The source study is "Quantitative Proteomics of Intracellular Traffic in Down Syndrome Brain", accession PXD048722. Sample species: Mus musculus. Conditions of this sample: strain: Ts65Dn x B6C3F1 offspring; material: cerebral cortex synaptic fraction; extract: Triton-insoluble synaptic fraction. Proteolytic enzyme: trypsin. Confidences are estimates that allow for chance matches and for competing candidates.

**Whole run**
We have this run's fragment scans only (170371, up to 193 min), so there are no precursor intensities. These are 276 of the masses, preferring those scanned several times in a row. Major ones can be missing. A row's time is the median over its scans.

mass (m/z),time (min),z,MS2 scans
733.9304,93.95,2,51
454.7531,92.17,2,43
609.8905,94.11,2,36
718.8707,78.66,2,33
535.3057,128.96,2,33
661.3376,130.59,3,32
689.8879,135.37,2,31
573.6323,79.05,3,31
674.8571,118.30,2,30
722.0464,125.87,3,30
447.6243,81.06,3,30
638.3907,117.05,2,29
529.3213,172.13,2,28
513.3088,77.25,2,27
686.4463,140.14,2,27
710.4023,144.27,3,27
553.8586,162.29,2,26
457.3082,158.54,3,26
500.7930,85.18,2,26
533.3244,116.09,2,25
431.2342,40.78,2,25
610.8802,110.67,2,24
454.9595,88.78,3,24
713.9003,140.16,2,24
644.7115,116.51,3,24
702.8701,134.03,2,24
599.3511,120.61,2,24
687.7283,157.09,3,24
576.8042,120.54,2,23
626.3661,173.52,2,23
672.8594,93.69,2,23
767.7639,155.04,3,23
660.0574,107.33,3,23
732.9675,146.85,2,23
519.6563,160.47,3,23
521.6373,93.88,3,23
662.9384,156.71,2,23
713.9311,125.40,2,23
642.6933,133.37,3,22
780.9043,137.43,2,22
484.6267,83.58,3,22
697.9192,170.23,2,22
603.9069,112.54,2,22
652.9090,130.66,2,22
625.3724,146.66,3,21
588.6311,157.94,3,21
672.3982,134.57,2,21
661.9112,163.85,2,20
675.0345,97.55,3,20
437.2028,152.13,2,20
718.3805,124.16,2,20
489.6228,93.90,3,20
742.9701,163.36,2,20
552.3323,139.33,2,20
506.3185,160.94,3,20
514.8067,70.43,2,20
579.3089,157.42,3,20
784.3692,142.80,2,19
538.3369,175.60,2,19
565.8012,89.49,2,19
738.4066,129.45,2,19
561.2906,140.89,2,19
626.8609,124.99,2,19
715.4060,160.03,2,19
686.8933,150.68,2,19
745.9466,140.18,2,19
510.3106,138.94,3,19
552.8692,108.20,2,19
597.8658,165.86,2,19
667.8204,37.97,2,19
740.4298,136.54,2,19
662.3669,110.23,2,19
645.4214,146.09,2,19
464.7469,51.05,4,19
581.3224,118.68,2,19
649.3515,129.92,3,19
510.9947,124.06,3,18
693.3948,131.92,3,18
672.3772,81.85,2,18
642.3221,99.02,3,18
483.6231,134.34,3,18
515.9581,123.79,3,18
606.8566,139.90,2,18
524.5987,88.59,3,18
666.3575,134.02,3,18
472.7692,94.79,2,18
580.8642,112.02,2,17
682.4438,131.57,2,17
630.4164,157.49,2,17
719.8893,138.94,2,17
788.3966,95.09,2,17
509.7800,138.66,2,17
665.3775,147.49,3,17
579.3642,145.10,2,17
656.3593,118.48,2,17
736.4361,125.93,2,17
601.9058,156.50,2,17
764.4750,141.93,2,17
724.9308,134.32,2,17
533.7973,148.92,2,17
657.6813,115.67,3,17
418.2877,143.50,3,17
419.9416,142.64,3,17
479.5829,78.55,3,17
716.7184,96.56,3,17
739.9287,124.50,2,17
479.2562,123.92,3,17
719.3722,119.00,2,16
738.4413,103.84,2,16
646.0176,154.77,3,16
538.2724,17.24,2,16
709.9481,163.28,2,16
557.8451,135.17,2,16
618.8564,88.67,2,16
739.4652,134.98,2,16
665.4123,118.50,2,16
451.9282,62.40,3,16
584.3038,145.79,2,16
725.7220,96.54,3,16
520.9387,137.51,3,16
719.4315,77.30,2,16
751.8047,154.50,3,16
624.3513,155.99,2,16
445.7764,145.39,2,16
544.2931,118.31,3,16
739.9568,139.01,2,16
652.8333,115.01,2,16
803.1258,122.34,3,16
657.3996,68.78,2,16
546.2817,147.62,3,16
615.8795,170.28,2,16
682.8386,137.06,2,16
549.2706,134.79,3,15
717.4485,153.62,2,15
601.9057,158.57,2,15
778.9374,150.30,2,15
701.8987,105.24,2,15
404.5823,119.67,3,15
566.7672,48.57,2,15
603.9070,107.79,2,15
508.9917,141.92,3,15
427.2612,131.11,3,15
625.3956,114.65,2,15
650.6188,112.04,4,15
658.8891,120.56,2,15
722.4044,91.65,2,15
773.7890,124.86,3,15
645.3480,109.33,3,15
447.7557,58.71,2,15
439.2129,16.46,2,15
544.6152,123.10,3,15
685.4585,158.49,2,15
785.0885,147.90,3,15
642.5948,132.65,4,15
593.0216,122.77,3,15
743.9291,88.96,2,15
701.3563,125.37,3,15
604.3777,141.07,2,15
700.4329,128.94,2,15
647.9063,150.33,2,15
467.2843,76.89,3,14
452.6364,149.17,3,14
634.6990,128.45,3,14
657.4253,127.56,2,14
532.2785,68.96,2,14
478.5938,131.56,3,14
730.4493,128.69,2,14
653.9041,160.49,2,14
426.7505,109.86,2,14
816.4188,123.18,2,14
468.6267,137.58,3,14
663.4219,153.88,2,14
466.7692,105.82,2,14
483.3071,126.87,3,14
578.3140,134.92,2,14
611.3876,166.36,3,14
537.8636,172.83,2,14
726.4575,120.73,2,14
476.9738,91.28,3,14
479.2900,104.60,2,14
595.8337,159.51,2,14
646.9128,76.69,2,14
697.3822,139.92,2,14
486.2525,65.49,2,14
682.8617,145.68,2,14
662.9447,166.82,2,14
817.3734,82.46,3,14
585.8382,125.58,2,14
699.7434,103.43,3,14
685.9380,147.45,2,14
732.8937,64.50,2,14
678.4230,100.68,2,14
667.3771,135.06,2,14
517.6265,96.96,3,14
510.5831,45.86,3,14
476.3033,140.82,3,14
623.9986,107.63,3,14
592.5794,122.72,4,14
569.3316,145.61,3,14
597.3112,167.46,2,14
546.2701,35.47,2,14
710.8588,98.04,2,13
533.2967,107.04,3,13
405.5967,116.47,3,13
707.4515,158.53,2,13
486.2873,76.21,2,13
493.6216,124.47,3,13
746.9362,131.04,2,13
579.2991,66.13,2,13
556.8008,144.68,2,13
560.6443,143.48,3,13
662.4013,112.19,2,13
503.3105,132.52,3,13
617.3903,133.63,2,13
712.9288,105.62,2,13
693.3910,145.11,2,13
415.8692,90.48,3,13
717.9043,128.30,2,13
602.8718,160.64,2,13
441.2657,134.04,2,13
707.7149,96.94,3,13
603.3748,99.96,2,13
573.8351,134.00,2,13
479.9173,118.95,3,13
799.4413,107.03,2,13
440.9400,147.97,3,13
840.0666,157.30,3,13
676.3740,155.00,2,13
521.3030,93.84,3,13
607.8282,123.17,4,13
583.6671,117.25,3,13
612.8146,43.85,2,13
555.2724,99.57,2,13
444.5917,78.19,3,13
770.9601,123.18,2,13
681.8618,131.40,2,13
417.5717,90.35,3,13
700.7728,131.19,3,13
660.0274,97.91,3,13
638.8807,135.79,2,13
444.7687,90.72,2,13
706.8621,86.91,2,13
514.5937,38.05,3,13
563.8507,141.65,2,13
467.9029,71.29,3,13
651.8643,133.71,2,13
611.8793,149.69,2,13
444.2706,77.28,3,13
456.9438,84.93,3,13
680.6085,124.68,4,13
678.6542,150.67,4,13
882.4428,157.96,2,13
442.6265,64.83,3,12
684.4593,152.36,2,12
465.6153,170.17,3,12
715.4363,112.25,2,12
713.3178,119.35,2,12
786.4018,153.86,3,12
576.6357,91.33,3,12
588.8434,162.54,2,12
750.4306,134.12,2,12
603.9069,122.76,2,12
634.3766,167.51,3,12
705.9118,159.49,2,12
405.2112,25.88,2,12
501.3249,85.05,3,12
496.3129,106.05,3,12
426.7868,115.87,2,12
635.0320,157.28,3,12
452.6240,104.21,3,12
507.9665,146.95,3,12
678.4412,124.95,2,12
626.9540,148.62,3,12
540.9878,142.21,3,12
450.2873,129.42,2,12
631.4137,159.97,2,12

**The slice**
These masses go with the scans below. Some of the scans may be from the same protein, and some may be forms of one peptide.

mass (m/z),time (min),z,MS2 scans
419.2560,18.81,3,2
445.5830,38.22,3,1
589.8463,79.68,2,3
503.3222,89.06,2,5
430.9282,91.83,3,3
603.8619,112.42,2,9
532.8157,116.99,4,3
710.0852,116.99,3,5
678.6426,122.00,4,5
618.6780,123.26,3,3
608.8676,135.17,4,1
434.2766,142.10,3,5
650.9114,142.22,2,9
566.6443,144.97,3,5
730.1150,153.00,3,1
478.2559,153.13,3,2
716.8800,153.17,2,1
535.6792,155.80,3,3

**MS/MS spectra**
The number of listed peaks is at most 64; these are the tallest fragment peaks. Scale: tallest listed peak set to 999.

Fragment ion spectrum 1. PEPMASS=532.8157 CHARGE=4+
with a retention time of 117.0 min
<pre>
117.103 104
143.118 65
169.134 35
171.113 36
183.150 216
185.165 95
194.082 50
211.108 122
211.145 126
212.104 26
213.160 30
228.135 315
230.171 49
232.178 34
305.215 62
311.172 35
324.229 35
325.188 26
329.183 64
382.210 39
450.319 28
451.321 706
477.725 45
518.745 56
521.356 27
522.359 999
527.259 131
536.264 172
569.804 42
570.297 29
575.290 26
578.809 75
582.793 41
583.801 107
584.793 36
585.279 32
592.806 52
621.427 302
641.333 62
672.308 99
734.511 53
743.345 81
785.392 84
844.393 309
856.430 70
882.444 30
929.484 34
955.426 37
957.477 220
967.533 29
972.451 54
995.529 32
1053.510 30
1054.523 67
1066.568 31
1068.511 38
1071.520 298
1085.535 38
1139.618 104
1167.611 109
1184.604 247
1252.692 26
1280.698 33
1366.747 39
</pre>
Proposed sequence: VQTASGQRQDLPILVAK[+304.2071]
Estimated confidence: very strong
From: Neurocan core protein (Ncan, P55066)
Annotated peaks:
  143.118 int VA-CO
  171.113 int VA
  183.150 int LP-CO
  185.165 int LV-CO
  211.108 b2-NH3
  211.145 int LP
  213.160 int LV
  228.135 b2
  305.215 intact tag
  311.172 b3-H2O
  324.229 int LPI
  329.183 b3
  382.210 b4-H2O
  451.321 y1
  522.359 y2
  527.259 b10-H2O 2+
  536.264 b10 2+
  583.801 b11-H2O 2+
  592.806 b11 2+
  621.427 y3
  641.333 b12 2+
  734.511 y4
  1053.510 b10-H2O
  1071.520 b10
  1184.604 b11

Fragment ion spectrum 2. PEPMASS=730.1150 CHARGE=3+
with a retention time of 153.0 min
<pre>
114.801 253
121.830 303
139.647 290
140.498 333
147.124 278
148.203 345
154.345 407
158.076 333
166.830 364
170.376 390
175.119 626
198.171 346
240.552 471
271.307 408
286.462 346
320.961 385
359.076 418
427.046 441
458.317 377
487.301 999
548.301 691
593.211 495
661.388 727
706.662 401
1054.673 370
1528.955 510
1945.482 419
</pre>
Proposed sequence: [+304.2071]-QDLPILVAK[+304.2071]DNVVR
Estimated confidence: strong
From: Neurocan core protein (Ncan, P55066)
Annotated peaks:
  175.119 y1
  487.301 y4
  548.301 b2
  661.388 b3

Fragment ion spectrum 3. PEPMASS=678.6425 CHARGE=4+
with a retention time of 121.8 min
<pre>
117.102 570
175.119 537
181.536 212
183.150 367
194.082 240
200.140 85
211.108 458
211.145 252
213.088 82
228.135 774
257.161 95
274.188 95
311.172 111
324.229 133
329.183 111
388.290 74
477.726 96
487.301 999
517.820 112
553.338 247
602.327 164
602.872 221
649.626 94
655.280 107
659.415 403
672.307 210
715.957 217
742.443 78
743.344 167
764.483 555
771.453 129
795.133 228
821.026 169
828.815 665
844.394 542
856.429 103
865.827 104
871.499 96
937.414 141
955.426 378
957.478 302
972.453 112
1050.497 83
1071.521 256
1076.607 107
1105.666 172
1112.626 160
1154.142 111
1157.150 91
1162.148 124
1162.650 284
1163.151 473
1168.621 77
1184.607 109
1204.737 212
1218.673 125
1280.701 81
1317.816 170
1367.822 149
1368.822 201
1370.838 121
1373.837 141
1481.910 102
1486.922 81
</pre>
Against scan 2, this peptide measures about 523.22 Da heavier. Recurring here: scan 2's y1 and y4. Moved by the same mass: scan 2's b2 to 1071.521 (b10 here), b3 to 1184.607 (b11 here).
Proposed sequence: VQTASGQRQDLPILVAK[+304.2071]DNVVR
Estimated confidence: very strong
From: Neurocan core protein (Ncan, P55066)
Annotated peaks:
  175.119 y1
  183.150 int LP-CO
  200.140 a2
  211.108 b2-NH3
  211.145 int LP
  228.135 b2
  257.161 y2-NH3
  274.188 y2
  311.172 b3-H2O
  324.229 int LPI
  329.183 b3
  487.301 y4
  517.820 y6 2+
  553.338 y7 2+
  602.327 y5
  602.872 y8 2+
  659.415 y9 2+
  715.957 y10 2+
  742.443 y17 3+
  764.483 y11 2+
  771.453 y18 3+
  795.133 y19 3+
  821.026 y12 2+
  828.815 y20 3+
  871.499 y21 3+
  1071.521 b10
  1105.666 y7
  1184.607 b11
  1204.737 y8
  1317.816 y9

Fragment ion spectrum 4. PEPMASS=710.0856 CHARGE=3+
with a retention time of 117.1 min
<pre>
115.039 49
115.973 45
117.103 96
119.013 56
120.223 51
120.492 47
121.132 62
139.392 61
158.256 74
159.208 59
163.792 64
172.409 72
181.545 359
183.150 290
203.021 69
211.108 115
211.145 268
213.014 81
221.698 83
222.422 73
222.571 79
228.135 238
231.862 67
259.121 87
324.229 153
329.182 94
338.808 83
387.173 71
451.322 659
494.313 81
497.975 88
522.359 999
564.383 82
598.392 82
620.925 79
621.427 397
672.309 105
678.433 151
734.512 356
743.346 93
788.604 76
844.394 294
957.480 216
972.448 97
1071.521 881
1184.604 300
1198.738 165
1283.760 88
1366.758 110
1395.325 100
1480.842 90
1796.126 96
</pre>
The same neutral mass as scan 1, at another charge and at about the same time. The peaks in common include scan 1's b2, b3, b10, b11, y1, y2, y3 and y4.
Proposed sequence: VQTASGQRQDLPILVAK[+304.2071]
Estimated confidence: very strong
From: Neurocan core protein (Ncan, P55066)
Annotated peaks:
  183.150 int LP-CO
  211.108 b2-NH3
  211.145 int LP
  228.135 b2
  324.229 int LPI
  329.182 b3
  451.322 y1
  522.359 y2
  621.427 y3
  734.512 y4
  1071.521 b10
  1184.604 b11

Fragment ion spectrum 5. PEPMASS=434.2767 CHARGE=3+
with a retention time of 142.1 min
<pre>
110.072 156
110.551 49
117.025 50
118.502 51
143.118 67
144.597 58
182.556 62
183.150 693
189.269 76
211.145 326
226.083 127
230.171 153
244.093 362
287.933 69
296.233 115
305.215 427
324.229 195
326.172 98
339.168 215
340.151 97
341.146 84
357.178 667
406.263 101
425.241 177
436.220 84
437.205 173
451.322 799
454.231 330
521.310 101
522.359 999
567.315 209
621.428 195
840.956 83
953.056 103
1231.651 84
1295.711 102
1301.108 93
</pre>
Compared with scan 1, the neutral mass is about 827.43 Da lighter. Shared peaks include scan 1's y1, y2 and y3. Moved by the same mass: that scan's b10 to 244.093 (b2 here), b11 to 357.178 (b3 here).
Proposed sequence: QDLPILVAK[+304.2071]
Estimated confidence: very strong
From: Neurocan core protein (Ncan, P55066)
Annotated peaks:
  183.150 int LP-CO
  211.145 int LP
  226.083 b2-H2O
  244.093 b2
  305.215 intact tag
  324.229 int LPI
  326.172 int DLP
  339.168 b3-H2O
  340.151 b3-NH3
  357.178 b3
  436.220 b4-H2O
  437.205 b4-NH3
  451.322 y1
  454.231 b4
  522.359 y2
  567.315 b5
  621.428 y3

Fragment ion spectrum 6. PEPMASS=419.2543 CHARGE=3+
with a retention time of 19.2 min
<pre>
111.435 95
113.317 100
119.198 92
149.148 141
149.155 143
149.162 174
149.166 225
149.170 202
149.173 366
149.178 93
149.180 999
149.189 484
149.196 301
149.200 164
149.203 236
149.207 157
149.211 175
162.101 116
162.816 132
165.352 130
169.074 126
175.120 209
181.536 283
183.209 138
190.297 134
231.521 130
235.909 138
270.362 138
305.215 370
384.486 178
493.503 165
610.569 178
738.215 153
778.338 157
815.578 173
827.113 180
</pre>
Proposed sequence: unknown

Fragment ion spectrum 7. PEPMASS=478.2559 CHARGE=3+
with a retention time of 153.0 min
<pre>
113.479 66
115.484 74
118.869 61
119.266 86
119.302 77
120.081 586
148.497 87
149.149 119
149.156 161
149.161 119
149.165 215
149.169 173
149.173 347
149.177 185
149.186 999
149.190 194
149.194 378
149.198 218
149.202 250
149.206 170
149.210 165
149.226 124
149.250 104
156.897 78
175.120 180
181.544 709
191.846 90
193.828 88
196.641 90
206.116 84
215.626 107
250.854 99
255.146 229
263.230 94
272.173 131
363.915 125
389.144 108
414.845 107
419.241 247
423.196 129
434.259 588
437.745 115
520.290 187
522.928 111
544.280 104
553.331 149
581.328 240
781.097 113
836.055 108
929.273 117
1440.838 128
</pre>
Proposed sequence: [+304.2071]-EFANFTFPR
Estimated confidence: very strong
From: Sorting nexin-27 (Snx27, Q3UHD6)
Annotated peaks:
  120.081 imm. F
  175.120 y1
  255.146 y2-NH3
  272.173 y2
  419.241 y3
  434.259 b1
  520.290 y4
  553.331 a2
  581.328 b2

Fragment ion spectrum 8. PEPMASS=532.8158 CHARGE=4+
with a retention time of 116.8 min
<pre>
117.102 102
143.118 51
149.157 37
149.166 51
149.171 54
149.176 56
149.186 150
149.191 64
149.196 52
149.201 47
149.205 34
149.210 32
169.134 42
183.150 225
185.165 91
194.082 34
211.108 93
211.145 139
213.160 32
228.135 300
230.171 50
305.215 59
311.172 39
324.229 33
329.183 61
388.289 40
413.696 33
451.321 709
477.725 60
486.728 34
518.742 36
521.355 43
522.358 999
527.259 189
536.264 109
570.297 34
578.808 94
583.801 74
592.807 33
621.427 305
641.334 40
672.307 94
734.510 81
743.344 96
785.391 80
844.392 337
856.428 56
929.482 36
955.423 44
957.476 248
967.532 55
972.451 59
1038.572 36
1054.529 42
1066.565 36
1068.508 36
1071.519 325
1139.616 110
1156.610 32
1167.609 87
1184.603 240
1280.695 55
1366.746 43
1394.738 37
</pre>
The same precursor as scan 1 and at about the same time. Shared peaks include that scan's b10 2+, b11, b11 2+, b12 2+, y1, y2, y3 and y4.
Proposed sequence: VQTASGQRQDLPILVAK[+304.2071]
Estimated confidence: very strong
From: Neurocan core protein (Ncan, P55066)
Annotated peaks:
  183.150 int LP-CO
  185.165 int LV-CO
  211.108 b2-NH3
  211.145 int LP
  213.160 int LV
  228.135 b2
  305.215 intact tag
  311.172 b3-H2O
  324.229 int LPI
  329.183 b3
  451.321 y1
  522.358 y2
  527.259 b10-H2O 2+
  536.264 b10 2+
  583.801 b11-H2O 2+
  592.807 b11 2+
  621.427 y3
  641.334 b12 2+
  734.510 y4
  1071.519 b10
  1156.610 a11
  1184.603 b11
  1366.746 a13
  1394.738 b13

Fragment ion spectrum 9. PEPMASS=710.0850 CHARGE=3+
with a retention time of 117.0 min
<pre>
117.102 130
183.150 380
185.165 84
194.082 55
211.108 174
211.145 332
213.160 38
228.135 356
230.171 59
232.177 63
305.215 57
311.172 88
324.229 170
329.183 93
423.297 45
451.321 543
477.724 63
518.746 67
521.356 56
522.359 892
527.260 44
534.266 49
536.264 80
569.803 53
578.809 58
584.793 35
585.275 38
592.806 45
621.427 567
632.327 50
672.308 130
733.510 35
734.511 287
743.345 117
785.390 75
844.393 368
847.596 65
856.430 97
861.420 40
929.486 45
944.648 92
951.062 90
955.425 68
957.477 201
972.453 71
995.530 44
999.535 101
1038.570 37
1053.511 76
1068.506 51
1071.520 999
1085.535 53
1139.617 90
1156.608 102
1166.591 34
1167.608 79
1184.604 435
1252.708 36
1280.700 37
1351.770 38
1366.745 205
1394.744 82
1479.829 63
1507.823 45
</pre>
Same neutral mass as scan 1, in a different charge state and at about the same time. Recurring here: that scan's b10, b10 2+, b11, b11 2+, y1, y2, y3 and y4.
Proposed sequence: VQTASGQRQDLPILVAK[+304.2071]
Estimated confidence: very strong
From: Neurocan core protein (Ncan, P55066)
Annotated peaks:
  183.150 int LP-CO
  185.165 int LV-CO
  211.108 b2-NH3
  211.145 int LP
  213.160 int LV
  228.135 b2
  305.215 intact tag
  311.172 b3-H2O
  324.229 int LPI
  329.183 b3
  423.297 int PILV
  451.321 y1
  522.359 y2
  527.260 b10-H2O 2+
  536.264 b10 2+
  592.806 b11 2+
  621.427 y3
  632.327 b12-H2O 2+
  734.511 y4
  847.596 y5
  944.648 y6
  951.062 y15 2+
  1053.511 b10-H2O
  1071.520 b10
  1156.608 a11
  1166.591 b11-H2O
  1184.604 b11
  1366.745 a13
  1394.744 b13
  1479.829 a14
  1507.823 b14

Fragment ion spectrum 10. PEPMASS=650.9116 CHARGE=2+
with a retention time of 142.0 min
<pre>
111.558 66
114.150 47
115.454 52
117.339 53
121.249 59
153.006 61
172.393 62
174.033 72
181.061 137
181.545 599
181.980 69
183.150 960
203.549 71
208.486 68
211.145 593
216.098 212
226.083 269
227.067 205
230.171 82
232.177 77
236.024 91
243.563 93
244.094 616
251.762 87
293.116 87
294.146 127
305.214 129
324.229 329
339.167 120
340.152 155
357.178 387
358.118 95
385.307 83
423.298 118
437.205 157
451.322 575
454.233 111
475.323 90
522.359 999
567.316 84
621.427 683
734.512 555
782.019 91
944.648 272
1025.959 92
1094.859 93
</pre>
Same neutral mass as scan 5, in a different charge state and at about the same time. The peaks in common include scan 5's b2, b3, b4, b5, y1, y2 and y3.
Proposed sequence: QDLPILVAK[+304.2071]
Estimated confidence: very strong
From: Neurocan core protein (Ncan, P55066)
Annotated peaks:
  183.150 int LP-CO
  211.145 int LP
  216.098 a2
  226.083 b2-H2O
  227.067 b2-NH3
  244.094 b2
  305.214 intact tag
  324.229 int LPI
  339.167 b3-H2O
  340.152 b3-NH3
  357.178 b3
  423.298 int PILV
  437.205 b4-NH3
  451.322 y1
  454.233 b4
  522.359 y2
  567.316 b5
  621.427 y3
  734.512 y4
  944.648 y6

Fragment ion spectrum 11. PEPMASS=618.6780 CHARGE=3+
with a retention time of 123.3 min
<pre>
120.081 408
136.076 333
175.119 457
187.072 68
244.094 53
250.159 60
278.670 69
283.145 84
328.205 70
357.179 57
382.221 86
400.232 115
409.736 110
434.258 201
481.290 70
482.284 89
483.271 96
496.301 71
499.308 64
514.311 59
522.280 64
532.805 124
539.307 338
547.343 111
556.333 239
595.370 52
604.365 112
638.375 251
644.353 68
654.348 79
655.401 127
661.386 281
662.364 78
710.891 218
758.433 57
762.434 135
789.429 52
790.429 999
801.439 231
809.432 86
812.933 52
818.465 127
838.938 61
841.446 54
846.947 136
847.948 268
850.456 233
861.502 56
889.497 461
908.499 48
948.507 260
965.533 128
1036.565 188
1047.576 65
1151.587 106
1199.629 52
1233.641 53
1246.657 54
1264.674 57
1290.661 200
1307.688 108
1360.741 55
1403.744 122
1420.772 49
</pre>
Proposed sequence: [+304.2071]-ELGGEVFYVGPARR
Estimated confidence: very strong
From: Neurocan core protein (Ncan, P55066)
Annotated peaks:
  120.081 imm. F
  136.076 imm. Y
  175.119 y1
  187.072 int GE
  244.094 int GGE
  250.159 y4 2+
  278.670 y5 2+
  328.205 y6 2+
  357.179 int LGGE
  382.221 int GPAR
  409.736 y7 2+
  434.258 b1
  482.284 y4-NH3
  483.271 y8 2+
  499.308 y4
  532.805 y9 2+
  539.307 y5-NH3
  547.343 b2
  556.333 y5
  604.365 b3
  638.375 y6-NH3
  654.348 y12 2+
  655.401 y6
  661.386 b4
  710.891 y13 2+
  762.434 a5
  790.429 b5
  801.439 y7-NH3
  818.465 y7
  861.502 a6
  889.497 b6
  948.507 y8-NH3
  965.533 y8
  1036.565 b7
  1047.576 y9-NH3
  1199.629 b8
  1233.641 y11-NH3
  1290.661 y12-NH3
  1307.688 y12
  1403.744 y13-NH3
  1420.772 y13

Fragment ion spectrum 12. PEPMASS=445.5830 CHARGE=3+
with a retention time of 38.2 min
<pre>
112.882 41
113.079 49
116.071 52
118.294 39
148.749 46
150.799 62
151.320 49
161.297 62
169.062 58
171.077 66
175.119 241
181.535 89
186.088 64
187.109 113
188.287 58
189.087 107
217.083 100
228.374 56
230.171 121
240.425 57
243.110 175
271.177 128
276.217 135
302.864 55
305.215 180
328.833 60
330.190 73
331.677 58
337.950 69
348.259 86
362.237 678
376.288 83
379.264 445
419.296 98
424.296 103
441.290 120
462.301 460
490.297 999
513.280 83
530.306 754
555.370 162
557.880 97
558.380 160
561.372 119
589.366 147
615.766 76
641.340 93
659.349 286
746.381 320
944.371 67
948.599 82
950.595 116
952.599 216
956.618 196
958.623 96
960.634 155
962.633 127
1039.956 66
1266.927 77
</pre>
Proposed sequence: [+304.2071]-GQVSEGGQLR
Estimated confidence: very strong
From: Sorting nexin-27 (Snx27, Q3UHD6)
Annotated peaks:
  175.119 y1
  186.088 int GQ
  187.109 int VS
  189.087 int SE-CO
  217.083 int SE
  243.110 int GGQ
  271.177 y2-NH3
  305.215 intact tag
  362.237 b1
  462.301 a2
  490.297 b2
  513.280 y5-NH3
  530.306 y5
  561.372 a3
  589.366 b3
  641.340 y6-H2O
  659.349 y6
  746.381 y7

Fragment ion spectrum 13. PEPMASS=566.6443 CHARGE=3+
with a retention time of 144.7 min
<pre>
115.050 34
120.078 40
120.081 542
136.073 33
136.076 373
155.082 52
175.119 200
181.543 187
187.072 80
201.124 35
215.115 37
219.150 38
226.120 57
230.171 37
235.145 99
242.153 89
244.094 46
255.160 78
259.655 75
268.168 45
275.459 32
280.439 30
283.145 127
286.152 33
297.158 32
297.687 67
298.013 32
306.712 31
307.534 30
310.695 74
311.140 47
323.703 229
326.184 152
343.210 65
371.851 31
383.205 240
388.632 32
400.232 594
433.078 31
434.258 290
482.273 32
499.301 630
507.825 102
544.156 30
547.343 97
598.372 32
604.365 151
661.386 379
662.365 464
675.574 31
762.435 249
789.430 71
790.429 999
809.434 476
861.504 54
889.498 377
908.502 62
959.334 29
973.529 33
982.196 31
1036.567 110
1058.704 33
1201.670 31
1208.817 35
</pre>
Compared with scan 11, this peptide measures about 156.10 Da lighter. Recurring here: scan 11's b1, b2, b3, b4, b5, b6, b7 and y1. Moved by the same mass: scan 11's y4 to 343.210 (y3 here), y5 to 400.232 (y4 here), y6 to 499.301 (y5 here), y7 to 662.365 (y6 here), y8 to 809.434 (y7 here).
Proposed sequence: [+304.2071]-ELGGEVFYVGPAR
Estimated confidence: very strong
From: Neurocan core protein (Ncan, P55066)
Annotated peaks:
  115.050 int GG
  120.081 imm. F
  136.076 imm. Y
  155.082 int GP
  175.119 y1
  187.072 int GE
  226.120 int GPA
  244.094 int GGE
  283.145 int FY-CO
  311.140 int FY
  326.184 y3-NH3
  343.210 y3
  383.205 y4-NH3
  400.232 y4
  434.258 b1
  482.273 y5-NH3
  499.301 y5
  547.343 b2
  604.365 b3
  661.386 b4
  662.365 y6
  762.435 a5
  790.429 b5
  809.434 y7
  861.504 a6
  889.498 b6
  908.502 y8
  1036.567 b7

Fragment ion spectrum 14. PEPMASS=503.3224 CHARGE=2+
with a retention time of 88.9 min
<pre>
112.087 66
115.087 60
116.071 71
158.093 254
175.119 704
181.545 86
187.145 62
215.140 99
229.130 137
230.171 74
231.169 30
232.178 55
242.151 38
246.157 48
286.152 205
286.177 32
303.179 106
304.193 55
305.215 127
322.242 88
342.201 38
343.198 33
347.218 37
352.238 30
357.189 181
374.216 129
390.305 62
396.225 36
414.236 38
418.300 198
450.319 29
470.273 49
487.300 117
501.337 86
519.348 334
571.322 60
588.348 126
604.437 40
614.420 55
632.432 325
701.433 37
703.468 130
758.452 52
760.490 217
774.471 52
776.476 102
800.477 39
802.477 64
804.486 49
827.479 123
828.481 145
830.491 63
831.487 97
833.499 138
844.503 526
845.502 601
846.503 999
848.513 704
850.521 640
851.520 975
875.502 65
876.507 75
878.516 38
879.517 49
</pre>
Proposed sequence: [+304.2071]-LTLAGAR
Estimated confidence: very strong
From: Neurocan core protein (Ncan, P55066)
Annotated peaks:
  112.087 imm. R-NH3
  158.093 y1-NH3
  175.119 y1
  229.130 y2-NH3
  242.151 int LAG
  246.157 y2
  286.152 y3-NH3
  286.177 int TLA
  303.179 y3
  305.215 intact tag
  343.198 int TLAG
  357.189 y4-NH3
  374.216 y4
  390.305 a1
  418.300 b1
  470.273 y5-NH3
  487.300 y5
  501.337 b2-H2O
  519.348 b2
  571.322 y6-NH3
  588.348 y6
  604.437 a3
  614.420 b3-H2O
  632.432 b3
  703.468 b4
  760.490 b5

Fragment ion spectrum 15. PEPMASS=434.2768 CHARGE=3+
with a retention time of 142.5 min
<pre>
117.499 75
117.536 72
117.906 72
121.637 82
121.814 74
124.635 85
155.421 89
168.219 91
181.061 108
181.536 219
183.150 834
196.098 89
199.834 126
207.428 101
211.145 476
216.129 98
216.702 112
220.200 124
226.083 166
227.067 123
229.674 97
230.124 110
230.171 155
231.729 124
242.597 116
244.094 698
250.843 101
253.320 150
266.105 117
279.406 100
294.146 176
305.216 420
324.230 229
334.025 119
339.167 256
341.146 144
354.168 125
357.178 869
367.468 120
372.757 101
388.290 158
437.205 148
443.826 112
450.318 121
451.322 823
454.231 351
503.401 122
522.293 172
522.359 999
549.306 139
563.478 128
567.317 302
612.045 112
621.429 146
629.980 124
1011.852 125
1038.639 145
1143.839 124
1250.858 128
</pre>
The same neutral mass as scan 10, in a different charge state and at about the same time. Shared peaks include that scan's b2, b3, b4, b5, y1, y2 and y3.
Proposed sequence: QDLPILVAK[+304.2071]
Estimated confidence: very strong
From: Neurocan core protein (Ncan, P55066)
Annotated peaks:
  183.150 int LP-CO
  211.145 int LP
  226.083 b2-H2O
  227.067 b2-NH3
  244.094 b2
  305.216 intact tag
  324.230 int LPI
  339.167 b3-H2O
  357.178 b3
  437.205 b4-NH3
  451.322 y1
  454.231 b4
  522.359 y2
  549.306 b5-H2O
  567.317 b5
  621.429 y3

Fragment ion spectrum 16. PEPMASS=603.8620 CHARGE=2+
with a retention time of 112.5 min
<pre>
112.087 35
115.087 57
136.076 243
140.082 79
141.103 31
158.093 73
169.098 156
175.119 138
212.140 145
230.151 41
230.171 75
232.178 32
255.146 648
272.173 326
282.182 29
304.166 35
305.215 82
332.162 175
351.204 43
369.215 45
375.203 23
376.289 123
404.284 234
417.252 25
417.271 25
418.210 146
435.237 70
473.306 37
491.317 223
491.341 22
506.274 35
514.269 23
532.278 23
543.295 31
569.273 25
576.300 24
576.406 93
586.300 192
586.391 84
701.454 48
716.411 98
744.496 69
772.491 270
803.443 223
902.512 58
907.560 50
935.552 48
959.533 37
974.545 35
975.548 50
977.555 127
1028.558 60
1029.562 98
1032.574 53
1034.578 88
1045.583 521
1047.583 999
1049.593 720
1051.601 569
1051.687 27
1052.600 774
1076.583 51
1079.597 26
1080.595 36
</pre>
Proposed sequence: [+304.2071]-VSLPAYPR
Estimated confidence: very strong
From: Neurocan core protein (Ncan, P55066)
Annotated peaks:
  112.087 imm. R-NH3
  136.076 imm. Y
  158.093 y1-NH3
  175.119 y1
  255.146 y2-NH3
  272.173 y2
  282.182 int LPA
  305.215 intact tag
  332.162 int PAY
  369.215 int SLPA
  376.289 a1
  404.284 b1
  418.210 y3-NH3
  435.237 y3
  473.306 b2-H2O
  491.317 b2
  506.274 y4
  576.406 a3
  586.300 y5-NH3
  586.391 b3-H2O
  701.454 b4
  716.411 y6
  744.496 a5
  772.491 b5
  803.443 y7
  907.560 a6
  935.552 b6

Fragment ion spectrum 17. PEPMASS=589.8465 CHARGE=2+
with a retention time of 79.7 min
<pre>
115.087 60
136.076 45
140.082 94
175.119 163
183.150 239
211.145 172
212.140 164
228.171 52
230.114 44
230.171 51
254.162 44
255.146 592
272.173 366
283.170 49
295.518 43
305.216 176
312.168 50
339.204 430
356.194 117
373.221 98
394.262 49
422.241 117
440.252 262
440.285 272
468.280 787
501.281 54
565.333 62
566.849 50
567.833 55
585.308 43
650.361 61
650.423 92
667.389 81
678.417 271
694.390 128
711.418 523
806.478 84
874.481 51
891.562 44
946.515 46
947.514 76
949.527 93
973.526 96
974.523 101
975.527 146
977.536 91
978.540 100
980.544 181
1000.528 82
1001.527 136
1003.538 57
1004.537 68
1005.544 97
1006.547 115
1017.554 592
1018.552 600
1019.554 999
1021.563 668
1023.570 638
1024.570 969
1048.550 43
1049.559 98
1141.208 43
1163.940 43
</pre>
Proposed sequence: [+304.2071]-YPIQTPR
Estimated confidence: very strong
From: Neurocan core protein (Ncan, P55066)
Annotated peaks:
  136.076 imm. Y
  175.119 y1
  254.162 y2-H2O
  255.146 y2-NH3
  272.173 y2
  305.216 intact tag
  339.204 int PIQ
  356.194 y3-NH3
  373.221 y3
  440.252 int PIQT
  440.285 a1
  468.280 b1
  501.281 y4
  565.333 b2
  650.423 a3
  678.417 b3
  694.390 y6-NH3
  711.418 y6
  806.478 b4

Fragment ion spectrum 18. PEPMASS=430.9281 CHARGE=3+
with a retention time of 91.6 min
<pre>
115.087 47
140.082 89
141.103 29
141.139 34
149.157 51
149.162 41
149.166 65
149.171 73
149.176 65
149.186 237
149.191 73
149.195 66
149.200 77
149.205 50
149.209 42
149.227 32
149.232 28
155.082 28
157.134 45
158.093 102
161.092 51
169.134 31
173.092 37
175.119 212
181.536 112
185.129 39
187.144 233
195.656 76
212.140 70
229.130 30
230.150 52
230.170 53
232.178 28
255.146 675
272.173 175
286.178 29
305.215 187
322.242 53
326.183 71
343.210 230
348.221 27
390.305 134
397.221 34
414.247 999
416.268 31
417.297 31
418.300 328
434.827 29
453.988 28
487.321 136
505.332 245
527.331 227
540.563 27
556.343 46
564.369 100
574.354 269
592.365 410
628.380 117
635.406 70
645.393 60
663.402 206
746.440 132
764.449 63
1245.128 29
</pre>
Proposed sequence: [+304.2071]-LSSATIAAPR
Estimated confidence: very strong
From: Neurocan core protein (Ncan, P55066)
Annotated peaks:
  155.082 int AT-H2O
  157.134 int IA-CO
  158.093 y1-NH3
  173.092 int AT
  175.119 y1
  185.129 int IA
  255.146 y2-NH3
  272.173 y2
  286.178 int ATI
  305.215 intact tag
  326.183 y3-NH3
  343.210 y3
  390.305 a1
  397.221 y4-NH3
  414.247 y4
  418.300 b1
  487.321 b2-H2O
  505.332 b2
  527.331 y5
  564.369 a3
  574.354 b3-H2O
  592.365 b3
  628.380 y6
  635.406 a4
  645.393 b4-H2O
  663.402 b4
  746.440 b5-H2O
  764.449 b5

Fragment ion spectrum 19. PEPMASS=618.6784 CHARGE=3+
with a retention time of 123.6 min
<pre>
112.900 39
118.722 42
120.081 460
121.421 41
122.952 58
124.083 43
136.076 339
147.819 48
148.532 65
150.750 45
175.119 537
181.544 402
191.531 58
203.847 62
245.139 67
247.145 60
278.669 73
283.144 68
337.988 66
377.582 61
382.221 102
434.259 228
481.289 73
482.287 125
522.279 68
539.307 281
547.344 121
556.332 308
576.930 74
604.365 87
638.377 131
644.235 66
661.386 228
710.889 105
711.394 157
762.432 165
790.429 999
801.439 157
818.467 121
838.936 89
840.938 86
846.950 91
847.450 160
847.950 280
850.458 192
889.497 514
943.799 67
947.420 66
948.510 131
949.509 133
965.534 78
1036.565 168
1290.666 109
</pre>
The same precursor as scan 11 and at about the same time. Shared peaks include that scan's b6, b7, y1, y5, y5 2+, y7, y8 and y13 2+.
Proposed sequence: [+304.2071]-ELGGEVFYVGPARR
Estimated confidence: very strong
From: Neurocan core protein (Ncan, P55066)
Annotated peaks:
  120.081 imm. F
  136.076 imm. Y
  175.119 y1
  247.145 int VF
  278.669 y5 2+
  382.221 int GPAR
  434.259 b1
  482.287 y4-NH3
  539.307 y5-NH3
  547.344 b2
  556.332 y5
  604.365 b3
  638.377 y6-NH3
  661.386 b4
  710.889 y13 2+
  711.394 y13 2+ M+1
  762.432 a5
  790.429 b5
  801.439 y7-NH3
  818.467 y7
  889.497 b6
  948.510 y8-NH3
  949.509 y8-NH3 M+1
  965.534 y8
  1036.565 b7
  1290.666 y12-NH3

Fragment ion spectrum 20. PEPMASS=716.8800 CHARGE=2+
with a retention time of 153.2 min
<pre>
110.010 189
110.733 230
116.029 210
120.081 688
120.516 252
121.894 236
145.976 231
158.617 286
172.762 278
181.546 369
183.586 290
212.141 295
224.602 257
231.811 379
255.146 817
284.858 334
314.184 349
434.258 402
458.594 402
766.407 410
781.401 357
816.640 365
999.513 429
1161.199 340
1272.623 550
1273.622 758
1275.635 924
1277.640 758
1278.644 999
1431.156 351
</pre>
Proposed sequence: [+304.2071]-EFANFTFPR
Estimated confidence: strong
From: Sorting nexin-27 (Snx27, Q3UHD6)
Annotated peaks:
  120.081 imm. F
  255.146 y2-NH3
  434.258 b1
  766.407 b4
  781.401 y6
  999.513 y8

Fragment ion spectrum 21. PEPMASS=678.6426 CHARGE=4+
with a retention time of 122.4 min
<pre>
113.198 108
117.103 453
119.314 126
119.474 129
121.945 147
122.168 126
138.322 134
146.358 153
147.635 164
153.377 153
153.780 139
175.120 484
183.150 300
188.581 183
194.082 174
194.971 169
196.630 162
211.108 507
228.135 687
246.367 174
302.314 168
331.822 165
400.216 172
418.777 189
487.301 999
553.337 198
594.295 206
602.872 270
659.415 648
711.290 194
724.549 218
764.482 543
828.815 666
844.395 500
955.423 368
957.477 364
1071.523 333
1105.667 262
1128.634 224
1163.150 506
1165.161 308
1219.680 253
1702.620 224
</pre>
The same precursor as scan 3. The peaks in common include scan 3's y1, y4, y7, y7 2+, y8 2+, y9 2+, y11 2+ and y20 3+.
Proposed sequence: VQTASGQRQDLPILVAK[+304.2071]DNVVR
Estimated confidence: strong
From: Neurocan core protein (Ncan, P55066)
Annotated peaks:
  175.120 y1
  211.108 b2-NH3
  228.135 b2
  400.216 b4
  487.301 y4
  553.337 y7 2+
  602.872 y8 2+
  659.415 y9 2+
  764.482 y11 2+
  828.815 y20 3+
  1071.523 b10
  1105.667 y7

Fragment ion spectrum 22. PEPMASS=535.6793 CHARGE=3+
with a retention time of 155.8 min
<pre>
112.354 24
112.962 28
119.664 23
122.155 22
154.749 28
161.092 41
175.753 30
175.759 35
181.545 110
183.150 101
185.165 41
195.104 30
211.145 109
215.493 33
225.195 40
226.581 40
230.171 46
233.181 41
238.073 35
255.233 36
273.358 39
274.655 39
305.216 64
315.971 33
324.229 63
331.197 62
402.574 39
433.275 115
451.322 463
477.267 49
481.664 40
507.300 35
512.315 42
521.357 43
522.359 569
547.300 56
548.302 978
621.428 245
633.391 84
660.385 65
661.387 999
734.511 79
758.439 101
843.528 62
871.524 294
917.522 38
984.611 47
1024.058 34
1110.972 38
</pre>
Against scan 10, the neutral mass is about 304.21 Da heavier. Shared peaks include scan 10's y1, y2, y3 and y4. Moved by the same mass: that scan's b2 to 548.302, b3 to 661.387, b4 to 758.439, b5 to 871.524.
Proposed sequence: [+304.2071]-QDLPILVAK[+304.2071]
Estimated confidence: very strong
From: Neurocan core protein (Ncan, P55066)
Annotated peaks:
  183.150 int LP-CO
  211.145 int LP
  305.216 intact tag
  324.229 int LPI
  433.275 b1
  451.322 y1
  522.359 y2
  548.302 b2
  621.428 y3
  633.391 a3
  661.387 b3
  734.511 y4
  758.439 b4
  843.528 a5
  871.524 b5
  984.611 b6

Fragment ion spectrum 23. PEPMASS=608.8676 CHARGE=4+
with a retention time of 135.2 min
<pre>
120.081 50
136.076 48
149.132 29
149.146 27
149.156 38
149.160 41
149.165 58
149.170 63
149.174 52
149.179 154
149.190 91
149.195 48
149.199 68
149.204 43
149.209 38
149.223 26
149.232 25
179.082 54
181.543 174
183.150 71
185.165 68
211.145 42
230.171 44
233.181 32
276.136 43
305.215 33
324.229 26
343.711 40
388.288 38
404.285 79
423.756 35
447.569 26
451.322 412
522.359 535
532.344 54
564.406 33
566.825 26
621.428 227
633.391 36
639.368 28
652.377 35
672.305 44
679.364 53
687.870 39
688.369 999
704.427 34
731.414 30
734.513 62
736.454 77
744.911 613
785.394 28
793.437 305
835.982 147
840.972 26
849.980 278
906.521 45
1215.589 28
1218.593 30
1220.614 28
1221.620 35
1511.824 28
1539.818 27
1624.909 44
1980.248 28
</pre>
Compared with scan 4, the neutral mass is about 304.21 Da heavier. The peaks in common include that scan's y1, y2, y3 and y4. Shifted by that mass: that scan's b2 to 532.344, b3 to 633.391.
Proposed sequence: [+304.2071]-VQTASGQRQDLPILVAK[+304.2071]
Estimated confidence: very strong
From: Neurocan core protein (Ncan, P55066)
Annotated peaks:
  183.150 int LP-CO
  211.145 int LP
  305.215 intact tag
  324.229 int LPI
  404.285 b1
  451.322 y1
  522.359 y2
  532.344 b2
  566.825 b8 2+
  621.428 y3
  633.391 b3
  679.364 b10-H2O 2+
  688.369 b10 2+
  704.427 b4
  734.513 y4
  744.911 b11 2+
  793.437 b12 2+
  840.972 b13-H2O 2+
  849.980 b13 2+
  906.521 b14 2+

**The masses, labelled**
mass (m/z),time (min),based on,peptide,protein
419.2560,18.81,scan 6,unknown,-
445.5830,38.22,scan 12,[+304.2071]-GQVSEGGQLR,Snx27
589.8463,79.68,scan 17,[+304.2071]-YPIQTPR,Ncan
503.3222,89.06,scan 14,[+304.2071]-LTLAGAR,Ncan
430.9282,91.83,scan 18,[+304.2071]-LSSATIAAPR,Ncan
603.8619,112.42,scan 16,[+304.2071]-VSLPAYPR,Ncan
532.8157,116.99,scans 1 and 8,VQTASGQRQDLPILVAK[+304.2071],Ncan
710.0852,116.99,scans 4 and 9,VQTASGQRQDLPILVAK[+304.2071],Ncan
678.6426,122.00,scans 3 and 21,VQTASGQRQDLPILVAK[+304.2071]DNVVR,Ncan
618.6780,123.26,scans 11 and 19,[+304.2071]-ELGGEVFYVGPARR,Ncan
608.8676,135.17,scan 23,[+304.2071]-VQTASGQRQDLPILVAK[+304.2071],Ncan
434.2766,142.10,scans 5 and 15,QDLPILVAK[+304.2071],Ncan
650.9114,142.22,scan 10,QDLPILVAK[+304.2071],Ncan
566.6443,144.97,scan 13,[+304.2071]-ELGGEVFYVGPAR,Ncan
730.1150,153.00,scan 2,[+304.2071]-QDLPILVAK[+304.2071]DNVVR,Ncan
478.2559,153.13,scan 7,[+304.2071]-EFANFTFPR,Snx27
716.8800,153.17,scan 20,[+304.2071]-EFANFTFPR,Snx27
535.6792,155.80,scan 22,[+304.2071]-QDLPILVAK[+304.2071],Ncan

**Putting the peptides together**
- Scans 1, 2, 3, 4, 5, 8, 9, 10, 11, 13, 14, 15, 16, 17, 18, 19, 21, 22 and 23: 10 peptides of Neurocan core protein (Ncan, P55066). These scans cover residues 80-101, 110-117, 183-192, 256-276 and 315-321 of its 1268 residues.
- Scans 7, 12 and 20: 2 peptides of Sorting nexin-27 (Snx27, Q3UHD6). These scans cover residues 57-66 and 208-216 of its 539 residues.